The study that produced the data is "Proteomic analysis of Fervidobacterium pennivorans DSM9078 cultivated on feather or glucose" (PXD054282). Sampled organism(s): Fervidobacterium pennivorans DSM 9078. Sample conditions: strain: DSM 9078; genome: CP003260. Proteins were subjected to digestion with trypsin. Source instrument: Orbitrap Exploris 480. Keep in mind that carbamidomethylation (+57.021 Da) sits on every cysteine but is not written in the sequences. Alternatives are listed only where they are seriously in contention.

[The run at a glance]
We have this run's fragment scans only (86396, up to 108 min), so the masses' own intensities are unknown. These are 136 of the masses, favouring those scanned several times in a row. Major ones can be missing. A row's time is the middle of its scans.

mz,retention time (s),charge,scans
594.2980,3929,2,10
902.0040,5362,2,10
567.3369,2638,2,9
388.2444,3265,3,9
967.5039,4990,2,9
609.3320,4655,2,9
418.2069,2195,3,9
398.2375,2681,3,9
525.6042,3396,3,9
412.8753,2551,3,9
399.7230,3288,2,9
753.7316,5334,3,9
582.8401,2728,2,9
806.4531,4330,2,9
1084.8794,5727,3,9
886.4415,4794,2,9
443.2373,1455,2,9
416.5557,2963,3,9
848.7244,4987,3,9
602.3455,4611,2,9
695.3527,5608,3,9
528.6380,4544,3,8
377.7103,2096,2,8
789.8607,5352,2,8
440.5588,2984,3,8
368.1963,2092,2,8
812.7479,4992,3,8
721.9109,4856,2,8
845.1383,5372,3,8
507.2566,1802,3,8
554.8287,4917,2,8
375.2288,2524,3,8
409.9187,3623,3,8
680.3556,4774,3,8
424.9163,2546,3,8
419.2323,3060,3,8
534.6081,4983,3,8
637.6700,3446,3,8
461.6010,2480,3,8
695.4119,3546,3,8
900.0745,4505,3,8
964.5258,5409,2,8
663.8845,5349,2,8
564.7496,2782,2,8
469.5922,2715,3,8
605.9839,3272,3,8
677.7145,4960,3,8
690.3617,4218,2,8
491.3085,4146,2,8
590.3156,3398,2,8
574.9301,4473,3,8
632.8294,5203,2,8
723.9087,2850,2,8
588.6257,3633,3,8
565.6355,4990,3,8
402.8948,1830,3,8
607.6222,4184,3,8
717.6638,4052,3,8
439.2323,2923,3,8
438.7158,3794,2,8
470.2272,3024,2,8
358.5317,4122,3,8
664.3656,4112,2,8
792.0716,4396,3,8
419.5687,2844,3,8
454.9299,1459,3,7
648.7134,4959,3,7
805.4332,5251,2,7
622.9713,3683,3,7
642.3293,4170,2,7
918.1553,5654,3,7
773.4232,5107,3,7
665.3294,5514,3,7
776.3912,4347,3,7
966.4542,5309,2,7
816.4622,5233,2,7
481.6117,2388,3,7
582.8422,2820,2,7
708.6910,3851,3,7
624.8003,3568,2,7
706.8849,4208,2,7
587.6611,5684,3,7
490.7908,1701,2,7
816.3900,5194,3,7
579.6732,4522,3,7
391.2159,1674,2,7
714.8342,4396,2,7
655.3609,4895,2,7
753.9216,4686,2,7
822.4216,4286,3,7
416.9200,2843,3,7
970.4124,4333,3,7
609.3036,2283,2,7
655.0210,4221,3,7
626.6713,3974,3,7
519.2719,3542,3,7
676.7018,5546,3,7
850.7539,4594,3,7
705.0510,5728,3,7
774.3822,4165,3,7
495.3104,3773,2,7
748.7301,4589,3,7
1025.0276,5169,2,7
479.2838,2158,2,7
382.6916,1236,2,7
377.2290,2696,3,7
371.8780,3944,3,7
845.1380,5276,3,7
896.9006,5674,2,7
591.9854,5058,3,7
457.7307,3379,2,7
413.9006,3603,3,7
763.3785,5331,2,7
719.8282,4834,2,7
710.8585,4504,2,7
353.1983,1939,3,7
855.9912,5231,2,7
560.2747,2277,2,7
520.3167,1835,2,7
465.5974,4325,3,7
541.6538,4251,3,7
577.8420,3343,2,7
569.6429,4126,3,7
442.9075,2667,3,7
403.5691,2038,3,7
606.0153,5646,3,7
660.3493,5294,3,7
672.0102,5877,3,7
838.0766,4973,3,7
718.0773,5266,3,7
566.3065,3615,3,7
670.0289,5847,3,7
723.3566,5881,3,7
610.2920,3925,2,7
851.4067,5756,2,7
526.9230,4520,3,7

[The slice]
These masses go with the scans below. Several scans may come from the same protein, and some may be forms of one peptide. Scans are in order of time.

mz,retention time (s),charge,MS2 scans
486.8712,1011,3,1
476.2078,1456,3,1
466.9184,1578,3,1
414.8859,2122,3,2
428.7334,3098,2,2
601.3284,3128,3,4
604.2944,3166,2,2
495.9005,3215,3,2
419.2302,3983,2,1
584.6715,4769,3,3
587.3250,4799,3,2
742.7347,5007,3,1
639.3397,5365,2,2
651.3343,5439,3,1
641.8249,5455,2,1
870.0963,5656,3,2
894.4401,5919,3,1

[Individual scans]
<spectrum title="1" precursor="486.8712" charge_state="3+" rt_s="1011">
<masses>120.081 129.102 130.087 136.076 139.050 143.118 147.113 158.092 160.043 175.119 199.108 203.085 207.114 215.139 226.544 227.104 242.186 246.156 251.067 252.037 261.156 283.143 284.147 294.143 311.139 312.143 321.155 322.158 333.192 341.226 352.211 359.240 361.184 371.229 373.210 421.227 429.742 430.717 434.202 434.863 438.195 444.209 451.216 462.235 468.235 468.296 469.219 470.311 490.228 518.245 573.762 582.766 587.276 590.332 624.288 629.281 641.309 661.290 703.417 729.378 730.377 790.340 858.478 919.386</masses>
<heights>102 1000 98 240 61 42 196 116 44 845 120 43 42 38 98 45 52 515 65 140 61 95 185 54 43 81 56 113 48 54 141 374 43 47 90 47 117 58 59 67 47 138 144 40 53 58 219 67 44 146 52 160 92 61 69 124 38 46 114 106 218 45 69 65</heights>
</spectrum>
Peak annotations:
- y1 +R, 175.119
- y2 +A, 246.156
- y3 +D, 361.184
- y4 +E, 490.228
- y5 +P, 587.276
- y5++, 294.143
- y8++ +ERY, 518.245
- y9++ +E, 582.766
- y1-NH3, 158.092
- y9-H2O++, 573.762
- imm Y, 136.076
Peptide candidates:
1. M(+15.99)M(+15.99)EERYPEDAR (99%)

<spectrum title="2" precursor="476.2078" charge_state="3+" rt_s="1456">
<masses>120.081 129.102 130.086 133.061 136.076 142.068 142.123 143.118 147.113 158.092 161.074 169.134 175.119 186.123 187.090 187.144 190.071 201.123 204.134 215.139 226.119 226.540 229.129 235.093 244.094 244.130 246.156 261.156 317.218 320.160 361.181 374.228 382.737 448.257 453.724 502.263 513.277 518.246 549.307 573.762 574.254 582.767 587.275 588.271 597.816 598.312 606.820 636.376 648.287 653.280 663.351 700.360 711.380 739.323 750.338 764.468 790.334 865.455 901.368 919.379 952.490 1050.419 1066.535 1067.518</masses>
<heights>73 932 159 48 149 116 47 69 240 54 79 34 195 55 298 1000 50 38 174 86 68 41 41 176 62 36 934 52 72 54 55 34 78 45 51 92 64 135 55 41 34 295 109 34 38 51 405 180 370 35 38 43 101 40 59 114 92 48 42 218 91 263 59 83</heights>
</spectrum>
Compared with scan 1, this peptide measures about 31.99 Da lighter. The peaks in common include that scan's y1, y2, y3, y5, y8++ and y9++.
Peak annotations:
- y1 +R, 175.119
- y2 +A, 246.156
- y3 +D, 361.181
- y5 +PE, 587.275
- y6 +Y, 750.338
- y7++ +R, 453.724
- y8++ +E, 518.246
- y9++ +E, 582.767
- y10++ +M, 648.287
- y1-NH3, 158.092
- y2-NH3, 229.129
- y9-H2O++, 573.762
- y9-NH3++, 574.254
- b7-H2O, 919.379
- a2, 235.093
- imm Y, 136.076
Peptide candidates:
1. MMEERYPEDAR (99%)

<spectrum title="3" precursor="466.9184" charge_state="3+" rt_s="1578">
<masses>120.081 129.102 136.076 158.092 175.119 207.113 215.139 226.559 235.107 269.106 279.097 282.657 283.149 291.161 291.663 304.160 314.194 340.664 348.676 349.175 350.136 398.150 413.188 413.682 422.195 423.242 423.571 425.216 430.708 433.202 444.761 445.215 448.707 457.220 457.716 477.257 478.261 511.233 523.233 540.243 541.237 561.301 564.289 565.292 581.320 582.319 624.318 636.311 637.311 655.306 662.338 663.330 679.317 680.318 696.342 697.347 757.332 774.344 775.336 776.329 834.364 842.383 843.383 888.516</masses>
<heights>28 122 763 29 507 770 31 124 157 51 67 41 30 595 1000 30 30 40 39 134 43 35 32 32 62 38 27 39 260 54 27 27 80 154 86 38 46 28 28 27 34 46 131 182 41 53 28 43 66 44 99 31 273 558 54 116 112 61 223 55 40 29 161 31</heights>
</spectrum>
Peak annotations:
- y1 +R, 175.119
- y2 +E, 304.160
- y3 +E, 433.202
- y4 +K, 561.301
- y5 +T, 662.338
- y7 +LL, 888.516
- y7++, 444.761
- b2 +MH, 269.106
- b3 +E, 398.150
- b4 +I, 511.233
- b5 +L, 624.318
- y1-NH3, 158.092
Peptide candidates:
1. MHEILLTKEER (90%)

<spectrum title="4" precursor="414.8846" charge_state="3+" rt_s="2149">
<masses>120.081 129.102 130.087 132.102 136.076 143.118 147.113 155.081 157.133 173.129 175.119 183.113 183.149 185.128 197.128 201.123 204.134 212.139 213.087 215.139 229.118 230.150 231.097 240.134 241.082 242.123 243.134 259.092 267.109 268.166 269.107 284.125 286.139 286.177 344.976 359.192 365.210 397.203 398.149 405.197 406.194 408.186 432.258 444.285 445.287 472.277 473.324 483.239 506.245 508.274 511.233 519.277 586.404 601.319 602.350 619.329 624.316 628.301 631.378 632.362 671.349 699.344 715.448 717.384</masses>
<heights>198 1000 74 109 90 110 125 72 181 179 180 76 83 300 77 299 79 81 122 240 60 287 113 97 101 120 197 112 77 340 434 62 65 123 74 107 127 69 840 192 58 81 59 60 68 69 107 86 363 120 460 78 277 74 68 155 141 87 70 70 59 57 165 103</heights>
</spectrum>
Against scan 3, the neutral mass is about 156.10 Da lighter. Recurring here: that scan's b2, b3, b4 and b5. Moved by the same mass: that scan's y4 to 405.197 (y3 here), y5 to 506.245 (y4 here).
Peak annotations:
- y3 +KEE, 405.197
- y4 +T, 506.245
- y5 +L, 619.329
- b2 +MH, 269.107
- b3 +E, 398.149
- b4 +I, 511.233
- b5 +L, 624.316
- y2-H2O, 259.092
- y5-H2O, 601.319
- a4, 483.239
- internal TKE, 359.192
- internal LTKE, 472.277
Peptide candidates:
1. MHEILLTKEE (99%)

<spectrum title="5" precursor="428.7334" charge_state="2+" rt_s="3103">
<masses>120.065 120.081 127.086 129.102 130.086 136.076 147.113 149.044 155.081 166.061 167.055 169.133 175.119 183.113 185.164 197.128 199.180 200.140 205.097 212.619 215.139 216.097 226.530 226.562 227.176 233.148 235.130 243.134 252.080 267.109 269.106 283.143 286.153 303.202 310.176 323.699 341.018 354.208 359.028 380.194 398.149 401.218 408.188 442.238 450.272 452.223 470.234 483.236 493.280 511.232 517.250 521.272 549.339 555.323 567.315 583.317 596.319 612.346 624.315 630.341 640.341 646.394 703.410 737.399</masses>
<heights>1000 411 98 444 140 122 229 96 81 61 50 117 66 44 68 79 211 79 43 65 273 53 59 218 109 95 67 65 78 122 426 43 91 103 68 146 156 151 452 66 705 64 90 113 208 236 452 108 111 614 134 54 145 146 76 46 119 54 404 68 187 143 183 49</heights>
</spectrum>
Against scan 4, this peptide measures about 386.18 Da lighter. Shared peaks include that scan's b2, b3, b4 and b5. Shifted by that mass: scan 4's y4 to 120.065 (y1 here), y5 to 233.148 (y2 here).
Peak annotations:
- y1 +T, 120.065
- y2 +L, 233.148
- b2 +MH, 269.106
- b3 +E, 398.149
- b4 +I, 511.232
- b5 +L, 624.315
- b6 +L, 737.399
- y2-H2O, 215.139
- y6-H2O++, 354.208
- a4, 483.236
- a5, 596.319
- internal HEI, 380.194
- internal HEIL, 493.280
Peptide candidates:
1. MHEILLT (95%)

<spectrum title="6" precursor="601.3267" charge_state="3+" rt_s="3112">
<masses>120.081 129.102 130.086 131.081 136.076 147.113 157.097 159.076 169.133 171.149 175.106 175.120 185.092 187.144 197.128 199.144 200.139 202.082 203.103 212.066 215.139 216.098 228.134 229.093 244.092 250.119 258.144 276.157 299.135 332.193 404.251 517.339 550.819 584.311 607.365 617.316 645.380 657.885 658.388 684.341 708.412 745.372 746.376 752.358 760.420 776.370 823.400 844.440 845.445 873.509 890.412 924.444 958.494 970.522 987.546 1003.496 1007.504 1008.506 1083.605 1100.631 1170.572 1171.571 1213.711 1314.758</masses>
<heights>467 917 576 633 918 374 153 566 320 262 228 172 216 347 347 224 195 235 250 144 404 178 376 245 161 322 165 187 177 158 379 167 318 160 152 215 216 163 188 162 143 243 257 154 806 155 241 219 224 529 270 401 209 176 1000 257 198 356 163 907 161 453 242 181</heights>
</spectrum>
Peak annotations:
- y1 +K, 147.113
- y2 +E, 276.157
- y3 +K, 404.251
- y4 +I, 517.339
- y6 +DQ, 760.420
- y7 +I, 873.509
- y8 +N, 987.546
- y9 +L, 1100.631
- y9++, 550.819
- y10 +I, 1213.711
- y10++, 607.365
- y11 +T, 1314.758
- y11++, 657.885
- y12++ +T, 708.412
- b2 +AS, 159.076
- y1-H2O, 129.102
- y1-NH3, 130.086
- y2-H2O, 258.144
- y8-NH3, 970.522
- y9-NH3, 1083.605
- a2, 131.081
- y11++ 13C, 658.388
Peptide candidates:
1. ASNNTTILNIDQIKEK (99%)

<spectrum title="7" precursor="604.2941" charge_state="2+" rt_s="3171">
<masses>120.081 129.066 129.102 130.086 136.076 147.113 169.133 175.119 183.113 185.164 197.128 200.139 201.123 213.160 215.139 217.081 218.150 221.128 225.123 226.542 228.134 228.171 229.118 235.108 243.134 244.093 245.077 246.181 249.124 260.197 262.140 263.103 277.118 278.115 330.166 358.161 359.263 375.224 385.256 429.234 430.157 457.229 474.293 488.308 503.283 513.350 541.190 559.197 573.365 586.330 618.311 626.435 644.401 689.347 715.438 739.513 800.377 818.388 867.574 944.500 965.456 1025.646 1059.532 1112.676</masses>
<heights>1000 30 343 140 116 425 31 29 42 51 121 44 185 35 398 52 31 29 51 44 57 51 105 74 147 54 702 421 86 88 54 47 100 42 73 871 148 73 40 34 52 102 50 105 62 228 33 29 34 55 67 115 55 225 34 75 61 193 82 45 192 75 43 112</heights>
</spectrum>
Peak annotations:
- y1 +K, 147.113
- y2 +I, 260.197
- y4 +NE, 503.283
- y5 +D, 618.311
- y6 +A, 689.347
- y7 +E, 818.388
- y8 +F, 965.456
- b2 +EL, 243.134
- y1-H2O, 129.102
- y1-NH3, 130.086
- y7-H2O, 800.377
- b2-H2O, 225.123
- a2, 215.139
- internal EADN, 430.157
- imm F, 120.081
Peptide candidates:
1. ELFEADNEIK (99%)
Likely also present: VEENNLSGTGAILPIRK (3+, m/z 604.34): b2 229.118, b3 358.161, y4 513.350, y5 626.435, y6 739.513, y8 867.574, y10 1025.646, y11 1112.676

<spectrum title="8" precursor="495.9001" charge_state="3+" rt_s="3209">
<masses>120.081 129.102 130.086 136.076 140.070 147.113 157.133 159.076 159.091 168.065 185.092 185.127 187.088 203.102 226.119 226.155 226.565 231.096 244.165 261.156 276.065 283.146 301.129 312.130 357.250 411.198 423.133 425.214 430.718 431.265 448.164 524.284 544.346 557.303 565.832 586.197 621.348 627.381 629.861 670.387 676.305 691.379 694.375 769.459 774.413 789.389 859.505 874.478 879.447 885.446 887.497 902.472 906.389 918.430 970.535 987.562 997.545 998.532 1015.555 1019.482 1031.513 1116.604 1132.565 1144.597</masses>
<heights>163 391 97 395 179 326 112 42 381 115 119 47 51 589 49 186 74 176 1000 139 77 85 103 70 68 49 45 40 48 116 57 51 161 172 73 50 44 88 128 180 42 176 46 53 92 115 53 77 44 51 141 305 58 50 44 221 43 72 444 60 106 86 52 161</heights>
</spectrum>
Peak annotations:
- y1 +K, 147.113
- y5, 557.303
- y6 +I, 670.387
- y7 +V, 769.459
- b4, 586.197
- y1-H2O, 129.102
- y1-NH3, 130.086
- a2, 283.146
- imm F, 120.081
- imm Y, 136.076
Peptide candidates:
1. YFDCMVISSHVK (90%)

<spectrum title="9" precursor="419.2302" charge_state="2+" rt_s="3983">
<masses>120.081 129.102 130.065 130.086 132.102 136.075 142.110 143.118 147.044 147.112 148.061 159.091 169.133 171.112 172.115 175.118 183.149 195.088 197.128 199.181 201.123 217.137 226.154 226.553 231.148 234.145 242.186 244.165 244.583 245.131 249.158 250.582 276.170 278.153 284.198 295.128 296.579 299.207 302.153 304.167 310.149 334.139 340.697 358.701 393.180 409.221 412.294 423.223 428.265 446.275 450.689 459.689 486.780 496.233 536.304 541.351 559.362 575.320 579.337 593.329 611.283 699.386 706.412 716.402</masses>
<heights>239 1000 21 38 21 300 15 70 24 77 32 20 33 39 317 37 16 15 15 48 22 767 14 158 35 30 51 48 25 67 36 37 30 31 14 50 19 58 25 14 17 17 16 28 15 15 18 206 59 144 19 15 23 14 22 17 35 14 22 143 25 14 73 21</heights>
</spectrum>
Peak annotations:
- y1 +E, 148.061
- y2 +F, 295.128
- y3 +K, 423.223
- y4 +I, 536.304
- y5 +G, 593.329
- y6 +L, 706.412
- b2 +ML, 245.131
- b3 +G, 302.153
- y5-H2O, 575.320
- a2, 217.137
- internal LGI, 284.198
- internal GIK, 299.207
- internal LGIK, 412.294
- internal GIKF, 446.275
- imm F, 120.081
Peptide candidates:
1. MLGIKFE (99%)

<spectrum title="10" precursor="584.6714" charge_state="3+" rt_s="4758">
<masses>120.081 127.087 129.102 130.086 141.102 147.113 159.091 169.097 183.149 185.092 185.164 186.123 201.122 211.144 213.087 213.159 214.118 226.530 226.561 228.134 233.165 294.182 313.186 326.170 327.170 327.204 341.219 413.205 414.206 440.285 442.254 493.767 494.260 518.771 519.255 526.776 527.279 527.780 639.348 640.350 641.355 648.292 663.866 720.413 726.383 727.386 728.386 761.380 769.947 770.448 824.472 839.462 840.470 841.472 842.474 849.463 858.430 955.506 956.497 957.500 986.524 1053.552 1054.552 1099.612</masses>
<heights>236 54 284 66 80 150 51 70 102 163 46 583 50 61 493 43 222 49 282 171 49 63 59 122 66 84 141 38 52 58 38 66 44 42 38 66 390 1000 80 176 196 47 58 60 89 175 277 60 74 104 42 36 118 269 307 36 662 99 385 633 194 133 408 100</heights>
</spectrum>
Peak annotations:
- y4, 519.255
- y5 +E, 648.292
- y6 +I, 761.380
- y7 +P, 858.430
- y8 +K, 986.524
- y8++, 493.767
- y9 +L, 1099.612
- y11++ +NL, 663.866
- y12++ +L, 720.413
- y13++ +V, 769.947
- b2 +NV, 214.118
- b3 +V, 313.186
- a2, 186.123
- internal VLN, 327.204
- internal LNL, 341.219
- internal VLNL, 440.285
- y13++ 13C, 770.448
Peptide candidates:
1. NVVLNLLKPIEENTR (99%)

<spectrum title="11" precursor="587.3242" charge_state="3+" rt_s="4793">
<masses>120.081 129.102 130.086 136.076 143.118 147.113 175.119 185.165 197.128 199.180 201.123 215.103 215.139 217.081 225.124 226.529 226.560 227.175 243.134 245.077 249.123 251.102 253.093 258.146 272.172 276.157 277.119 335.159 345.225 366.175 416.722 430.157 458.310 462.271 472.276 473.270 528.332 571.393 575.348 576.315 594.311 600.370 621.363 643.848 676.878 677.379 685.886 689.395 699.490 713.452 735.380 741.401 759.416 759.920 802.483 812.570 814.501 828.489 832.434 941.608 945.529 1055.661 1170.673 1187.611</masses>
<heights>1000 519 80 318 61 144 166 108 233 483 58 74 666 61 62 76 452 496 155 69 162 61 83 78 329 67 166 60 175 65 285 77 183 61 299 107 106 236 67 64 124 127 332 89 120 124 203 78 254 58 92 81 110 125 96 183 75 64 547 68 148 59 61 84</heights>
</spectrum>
Compared with scan 7, the neutral mass is about 552.38 Da heavier. Shared peaks include scan 7's b2. Moved by the same mass: that scan's y1 to 699.490 (y6 here), y2 to 812.570 (y7 here), y4 to 1055.661 (y9 here), y5 to 1170.673 (y10 here).
Peak annotations:
- y1 +R, 175.119
- y3 +GI, 345.225
- y4 +I, 458.310
- y5 +I, 571.393
- y6 +K, 699.490
- y7 +I, 812.570
- y8 +E, 941.608
- y9 +N, 1055.661
- y9++, 528.332
- y10 +D, 1170.673
- y11++ +A, 621.363
- y12++ +E, 685.886
- y13++ +F, 759.416
- b2 +EL, 243.134
- y12-H2O++, 676.878
- y12-NH3++, 677.379
- b2-H2O, 225.124
- a2, 215.139
- internal EADN, 430.157
- imm F, 120.081
- y13++ 13C, 759.920
Peptide candidates:
1. ELFEADNEIKIIGIR (99%)

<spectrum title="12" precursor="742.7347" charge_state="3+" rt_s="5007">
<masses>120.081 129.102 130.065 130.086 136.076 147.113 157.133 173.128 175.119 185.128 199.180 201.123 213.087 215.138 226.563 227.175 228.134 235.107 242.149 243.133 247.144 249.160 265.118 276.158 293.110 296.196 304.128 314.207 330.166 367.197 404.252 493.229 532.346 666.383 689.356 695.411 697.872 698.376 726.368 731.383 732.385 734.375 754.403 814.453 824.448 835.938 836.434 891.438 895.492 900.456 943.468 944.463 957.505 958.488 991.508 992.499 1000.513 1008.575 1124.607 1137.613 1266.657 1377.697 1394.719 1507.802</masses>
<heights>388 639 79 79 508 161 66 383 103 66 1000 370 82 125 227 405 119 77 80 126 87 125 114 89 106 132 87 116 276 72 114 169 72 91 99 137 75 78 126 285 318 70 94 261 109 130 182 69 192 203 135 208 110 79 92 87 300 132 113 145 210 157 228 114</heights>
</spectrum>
Peak annotations:
- y1 +K, 147.113
- y2 +E, 276.158
- y3 +K, 404.252
- y4 +K, 532.346
- y5 +Y, 695.411
- y6 +E, 824.448
- y7 +A, 895.492
- y8 +L, 1008.575
- y9 +E, 1137.613
- y10 +E, 1266.657
- y11 +Q, 1394.719
- y11++, 697.872
- y12 +I, 1507.802
- y12++, 754.403
- y13++ +Y, 835.938
- y14++ +E, 900.456
- y16++ +SL, 1000.513
- b2 +LL, 227.175
- b3 +S, 314.207
- y1-H2O, 129.102
- y1-NH3, 130.086
- y11-NH3, 1377.697
- y11-NH3++, 689.356
- y16-H2O++, 991.508
- b3-H2O, 296.196
- a2, 199.180
- internal LA-CO, 157.133
- internal LS-CO, 173.128
- internal LA, 185.128
- internal LS, 201.123
- internal LE-CO, 215.138
- internal IQ, 242.149
- internal LE, 243.133
- internal SLE, 330.166
- internal SLEY, 493.229
- imm Y, 136.076
- y11++ 13C, 698.376
- y13++ 13C, 836.434
Peptide candidates:
1. LLSLEYIQEELAEYKKEK (99%)

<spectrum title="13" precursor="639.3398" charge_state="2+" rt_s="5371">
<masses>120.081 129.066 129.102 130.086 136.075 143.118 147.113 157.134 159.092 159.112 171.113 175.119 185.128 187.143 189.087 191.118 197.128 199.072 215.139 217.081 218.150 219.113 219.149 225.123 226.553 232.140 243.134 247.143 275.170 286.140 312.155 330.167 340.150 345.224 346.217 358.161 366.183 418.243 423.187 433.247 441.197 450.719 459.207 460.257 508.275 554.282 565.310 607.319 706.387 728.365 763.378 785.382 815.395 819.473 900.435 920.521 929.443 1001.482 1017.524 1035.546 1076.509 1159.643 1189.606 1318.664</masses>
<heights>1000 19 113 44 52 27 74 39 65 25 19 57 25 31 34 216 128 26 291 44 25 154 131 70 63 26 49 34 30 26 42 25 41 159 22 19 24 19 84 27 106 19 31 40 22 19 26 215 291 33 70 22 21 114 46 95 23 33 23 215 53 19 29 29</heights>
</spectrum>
Peak annotations:
- y1 +R, 175.119
- y2 +G, 232.140
- y3 +L, 345.224
- y5 +FD, 607.319
- y6 +V, 706.387
- y7 +L, 819.473
- y8 +T, 920.521
- y9 +D, 1035.546
- b2 +EI, 243.134
- b3 +D, 358.161
- b4 +T, 459.207
- b2-H2O, 225.123
- b3-H2O, 340.150
- b4-H2O, 441.197
- b5-H2O, 554.282
- a2, 215.139
- a3, 330.167
- internal LG-CO, 143.118
- internal LG, 171.113
- internal DT-CO, 189.087
- internal DT-H2O, 199.072
- internal DT, 217.081
- internal VF-CO, 219.149
- internal VF, 247.143
- internal DLG, 286.140
- imm F, 120.081
Peptide candidates:
1. EIDTLVFDLGR (99%)
Likely also present: VSGELDKIFNSYFGVSR (3+, m/z 639.99): y4 418.243, y5 565.310, y8 929.443, y9 1076.509, y10 1189.606

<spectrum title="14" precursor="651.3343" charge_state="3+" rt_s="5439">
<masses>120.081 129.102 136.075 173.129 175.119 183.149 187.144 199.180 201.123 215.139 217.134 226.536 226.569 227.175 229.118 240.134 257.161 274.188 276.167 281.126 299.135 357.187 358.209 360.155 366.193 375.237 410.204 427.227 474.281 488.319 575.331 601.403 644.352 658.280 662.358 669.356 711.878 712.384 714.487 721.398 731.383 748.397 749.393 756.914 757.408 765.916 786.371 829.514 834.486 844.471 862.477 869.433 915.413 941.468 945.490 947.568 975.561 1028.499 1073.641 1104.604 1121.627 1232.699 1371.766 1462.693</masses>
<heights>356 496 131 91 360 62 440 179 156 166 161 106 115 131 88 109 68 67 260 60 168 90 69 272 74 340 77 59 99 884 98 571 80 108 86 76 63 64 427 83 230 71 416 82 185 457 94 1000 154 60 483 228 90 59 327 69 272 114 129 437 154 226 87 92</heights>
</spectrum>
Peak annotations:
- y1 +R, 175.119
- y2 +T, 276.167
- y7, 844.471
- y12++, 711.878
- y15++ +AED, 869.433
- b2 +TI, 215.139
- a2, 187.144
- imm F, 120.081
- y12++ 13C, 712.384
Peptide candidates:
1. TIAEDLGNFFRVPTDTR (55%)

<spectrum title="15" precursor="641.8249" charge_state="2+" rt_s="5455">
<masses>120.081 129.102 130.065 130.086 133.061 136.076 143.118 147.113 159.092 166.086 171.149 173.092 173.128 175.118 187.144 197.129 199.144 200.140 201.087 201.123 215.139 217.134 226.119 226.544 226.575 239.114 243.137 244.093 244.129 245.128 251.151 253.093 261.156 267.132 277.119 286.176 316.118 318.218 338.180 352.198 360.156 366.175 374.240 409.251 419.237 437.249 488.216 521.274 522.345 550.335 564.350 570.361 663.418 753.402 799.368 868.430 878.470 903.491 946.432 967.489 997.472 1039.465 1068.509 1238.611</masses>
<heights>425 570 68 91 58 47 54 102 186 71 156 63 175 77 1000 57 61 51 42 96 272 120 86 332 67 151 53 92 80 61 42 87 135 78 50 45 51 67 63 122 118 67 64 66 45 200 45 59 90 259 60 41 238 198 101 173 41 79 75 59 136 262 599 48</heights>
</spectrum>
Peak annotations:
- y1 +R, 175.118
- y6, 753.402
- y7 +D, 868.430
- y8 +E, 997.472
- y9 +A, 1068.509
- b2 +TI, 215.139
- b3 +A, 286.176
- b2-H2O, 197.129
- a2, 187.144
- imm F, 120.081
Peptide candidates:
1. TIAEDLGNFFR (85%)

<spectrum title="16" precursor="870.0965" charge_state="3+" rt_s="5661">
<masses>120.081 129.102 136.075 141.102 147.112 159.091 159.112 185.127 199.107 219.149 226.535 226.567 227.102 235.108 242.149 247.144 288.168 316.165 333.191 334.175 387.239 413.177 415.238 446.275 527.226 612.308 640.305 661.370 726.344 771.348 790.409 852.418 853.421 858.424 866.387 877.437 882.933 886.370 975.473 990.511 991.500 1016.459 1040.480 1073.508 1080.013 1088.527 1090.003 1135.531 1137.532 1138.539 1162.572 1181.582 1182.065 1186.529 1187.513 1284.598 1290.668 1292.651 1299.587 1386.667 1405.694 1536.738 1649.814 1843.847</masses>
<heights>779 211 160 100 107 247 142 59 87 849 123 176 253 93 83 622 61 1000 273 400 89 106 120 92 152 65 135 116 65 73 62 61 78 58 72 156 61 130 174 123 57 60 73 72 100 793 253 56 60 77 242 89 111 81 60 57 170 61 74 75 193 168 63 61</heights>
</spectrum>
Peak annotations:
- y1 +K, 147.112
- y2 +W, 333.191
- y3 +L, 446.275
- y5 +SQ, 661.370
- y6 +E, 790.409
- y7 +S, 877.437
- y10 +GDI, 1162.572
- y11 +K, 1290.668
- y12 +D, 1405.694
- y13 +M, 1536.738
- y14 +L, 1649.814
- y16++ +WN, 975.473
- y18++ +PE, 1088.527
- b2 +VF, 247.144
- b3 +S, 334.175
- b20++, 1138.539
- y1-H2O, 129.102
- y18-NH3++, 1080.013
- b3-H2O, 316.165
- a2, 219.149
- internal PE-CO, 199.107
- internal PE, 227.102
- internal FS, 235.108
- internal QL, 242.149
- internal PEWN, 527.226
- internal PEWNL, 640.305
- internal PEWNLM, 771.348
- imm F, 120.081
- imm W, 159.091
Peptide candidates:
1. VFSVPEWNLMDKGDISESQLWK (99%)

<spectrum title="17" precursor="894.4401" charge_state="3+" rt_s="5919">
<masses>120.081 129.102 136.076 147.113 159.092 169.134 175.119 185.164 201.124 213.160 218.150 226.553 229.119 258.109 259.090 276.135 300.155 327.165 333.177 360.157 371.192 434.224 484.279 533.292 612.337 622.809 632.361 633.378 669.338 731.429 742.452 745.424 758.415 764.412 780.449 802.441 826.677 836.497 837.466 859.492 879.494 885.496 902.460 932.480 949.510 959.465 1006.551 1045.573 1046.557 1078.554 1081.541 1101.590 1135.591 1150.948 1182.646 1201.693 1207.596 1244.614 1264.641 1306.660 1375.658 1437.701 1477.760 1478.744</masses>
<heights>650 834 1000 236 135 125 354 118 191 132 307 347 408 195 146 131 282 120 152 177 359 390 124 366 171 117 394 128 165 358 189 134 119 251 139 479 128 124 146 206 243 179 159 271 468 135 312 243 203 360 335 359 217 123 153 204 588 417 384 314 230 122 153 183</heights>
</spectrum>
Peak annotations:
- y1 +R, 175.119
- y6, 745.424
- y7 +G, 802.441
- y8 +F, 949.510
- y9 +E, 1078.554
- y10 +E, 1207.596
- y11 +V, 1306.660
- y12 +M, 1437.701
- y16++, 959.465
- b2 +VL, 213.160
- b6, 764.412
- b9 +PYG, 1081.541
- b10 +Y, 1244.614
- b10++, 622.809
- b11 +M, 1375.658
- y8-NH3, 932.480
- a2, 185.164
- internal MVE, 360.157
- imm F, 120.081
- imm Y, 136.076
- imm W, 159.092
Peptide candidates:
1. VLIHWDPYGYMVEEFGEEIAKR (99%)

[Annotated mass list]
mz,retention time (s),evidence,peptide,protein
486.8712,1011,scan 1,M(+15.99)M(+15.99)EERYPEDAR,"Haloacid dehalogenase superfamily enzyme, subfamily IA (H9U9V8)"
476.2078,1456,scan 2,MMEERYPEDAR,"Haloacid dehalogenase superfamily enzyme, subfamily IA (H9U9V8)"
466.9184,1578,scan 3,MHEILLTKEER,UDP-glucose 4-epimerase (H9U9S3)
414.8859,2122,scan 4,MHEILLTKEE,UDP-glucose 4-epimerase (H9U9S3)
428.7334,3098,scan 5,MHEILLT,UDP-glucose 4-epimerase (H9U9S3)
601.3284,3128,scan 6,ASNNTTILNIDQIKEK,UDP-glucose 4-epimerase (H9U9S3)
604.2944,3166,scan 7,ELFEADNEIK,UDP-glucose 4-epimerase (H9U9S3)
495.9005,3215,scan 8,YFDCMVISSHVK,"Haloacid dehalogenase superfamily enzyme, subfamily IA (H9U9V8)"
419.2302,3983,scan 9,MLGIKFE,"Haloacid dehalogenase superfamily enzyme, subfamily IA (H9U9V8)"
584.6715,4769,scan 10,NVVLNLLKPIEENTR,"Haloacid dehalogenase superfamily enzyme, subfamily IA (H9U9V8)"
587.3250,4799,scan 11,ELFEADNEIKIIGIR,UDP-glucose 4-epimerase (H9U9S3)
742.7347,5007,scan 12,LLSLEYIQEELAEYKKEK,UDP-glucose 4-epimerase (H9U9S3)
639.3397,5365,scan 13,EIDTLVFDLGR,"Haloacid dehalogenase superfamily enzyme, subfamily IA (H9U9V8)"
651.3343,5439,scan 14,TIAEDLGNFFRVPTDTR (uncertain),"UDP-glucose 4-epimerase (H9U9S3), if the peptide is right"
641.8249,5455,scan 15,TIAEDLGNFFR,UDP-glucose 4-epimerase (H9U9S3)
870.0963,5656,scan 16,VFSVPEWNLMDKGDISESQLWK,"Haloacid dehalogenase superfamily enzyme, subfamily IA (H9U9V8)"
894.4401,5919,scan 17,VLIHWDPYGYMVEEFGEEIAKR,"Haloacid dehalogenase superfamily enzyme, subfamily IA (H9U9V8)"

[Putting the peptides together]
- Scans 1, 2, 8, 9, 10, 13, 16 and 17: 7 peptides of Haloacid dehalogenase superfamily enzyme, subfamily IA (Ferpe_0148, H9U9V8). These scans cover residues 6-38, 43-75, 82-96, 131-142 and 201-207 of its 207 residues.
- Scans 3, 4, 5, 6, 7, 11, 12 and 15: 8 peptides of UDP-glucose 4-epimerase (Ferpe_0104, H9U9S3). These scans cover residues 242-256, 261-282 and 310-343 of its 353 residues. Scan 14 may belong here too.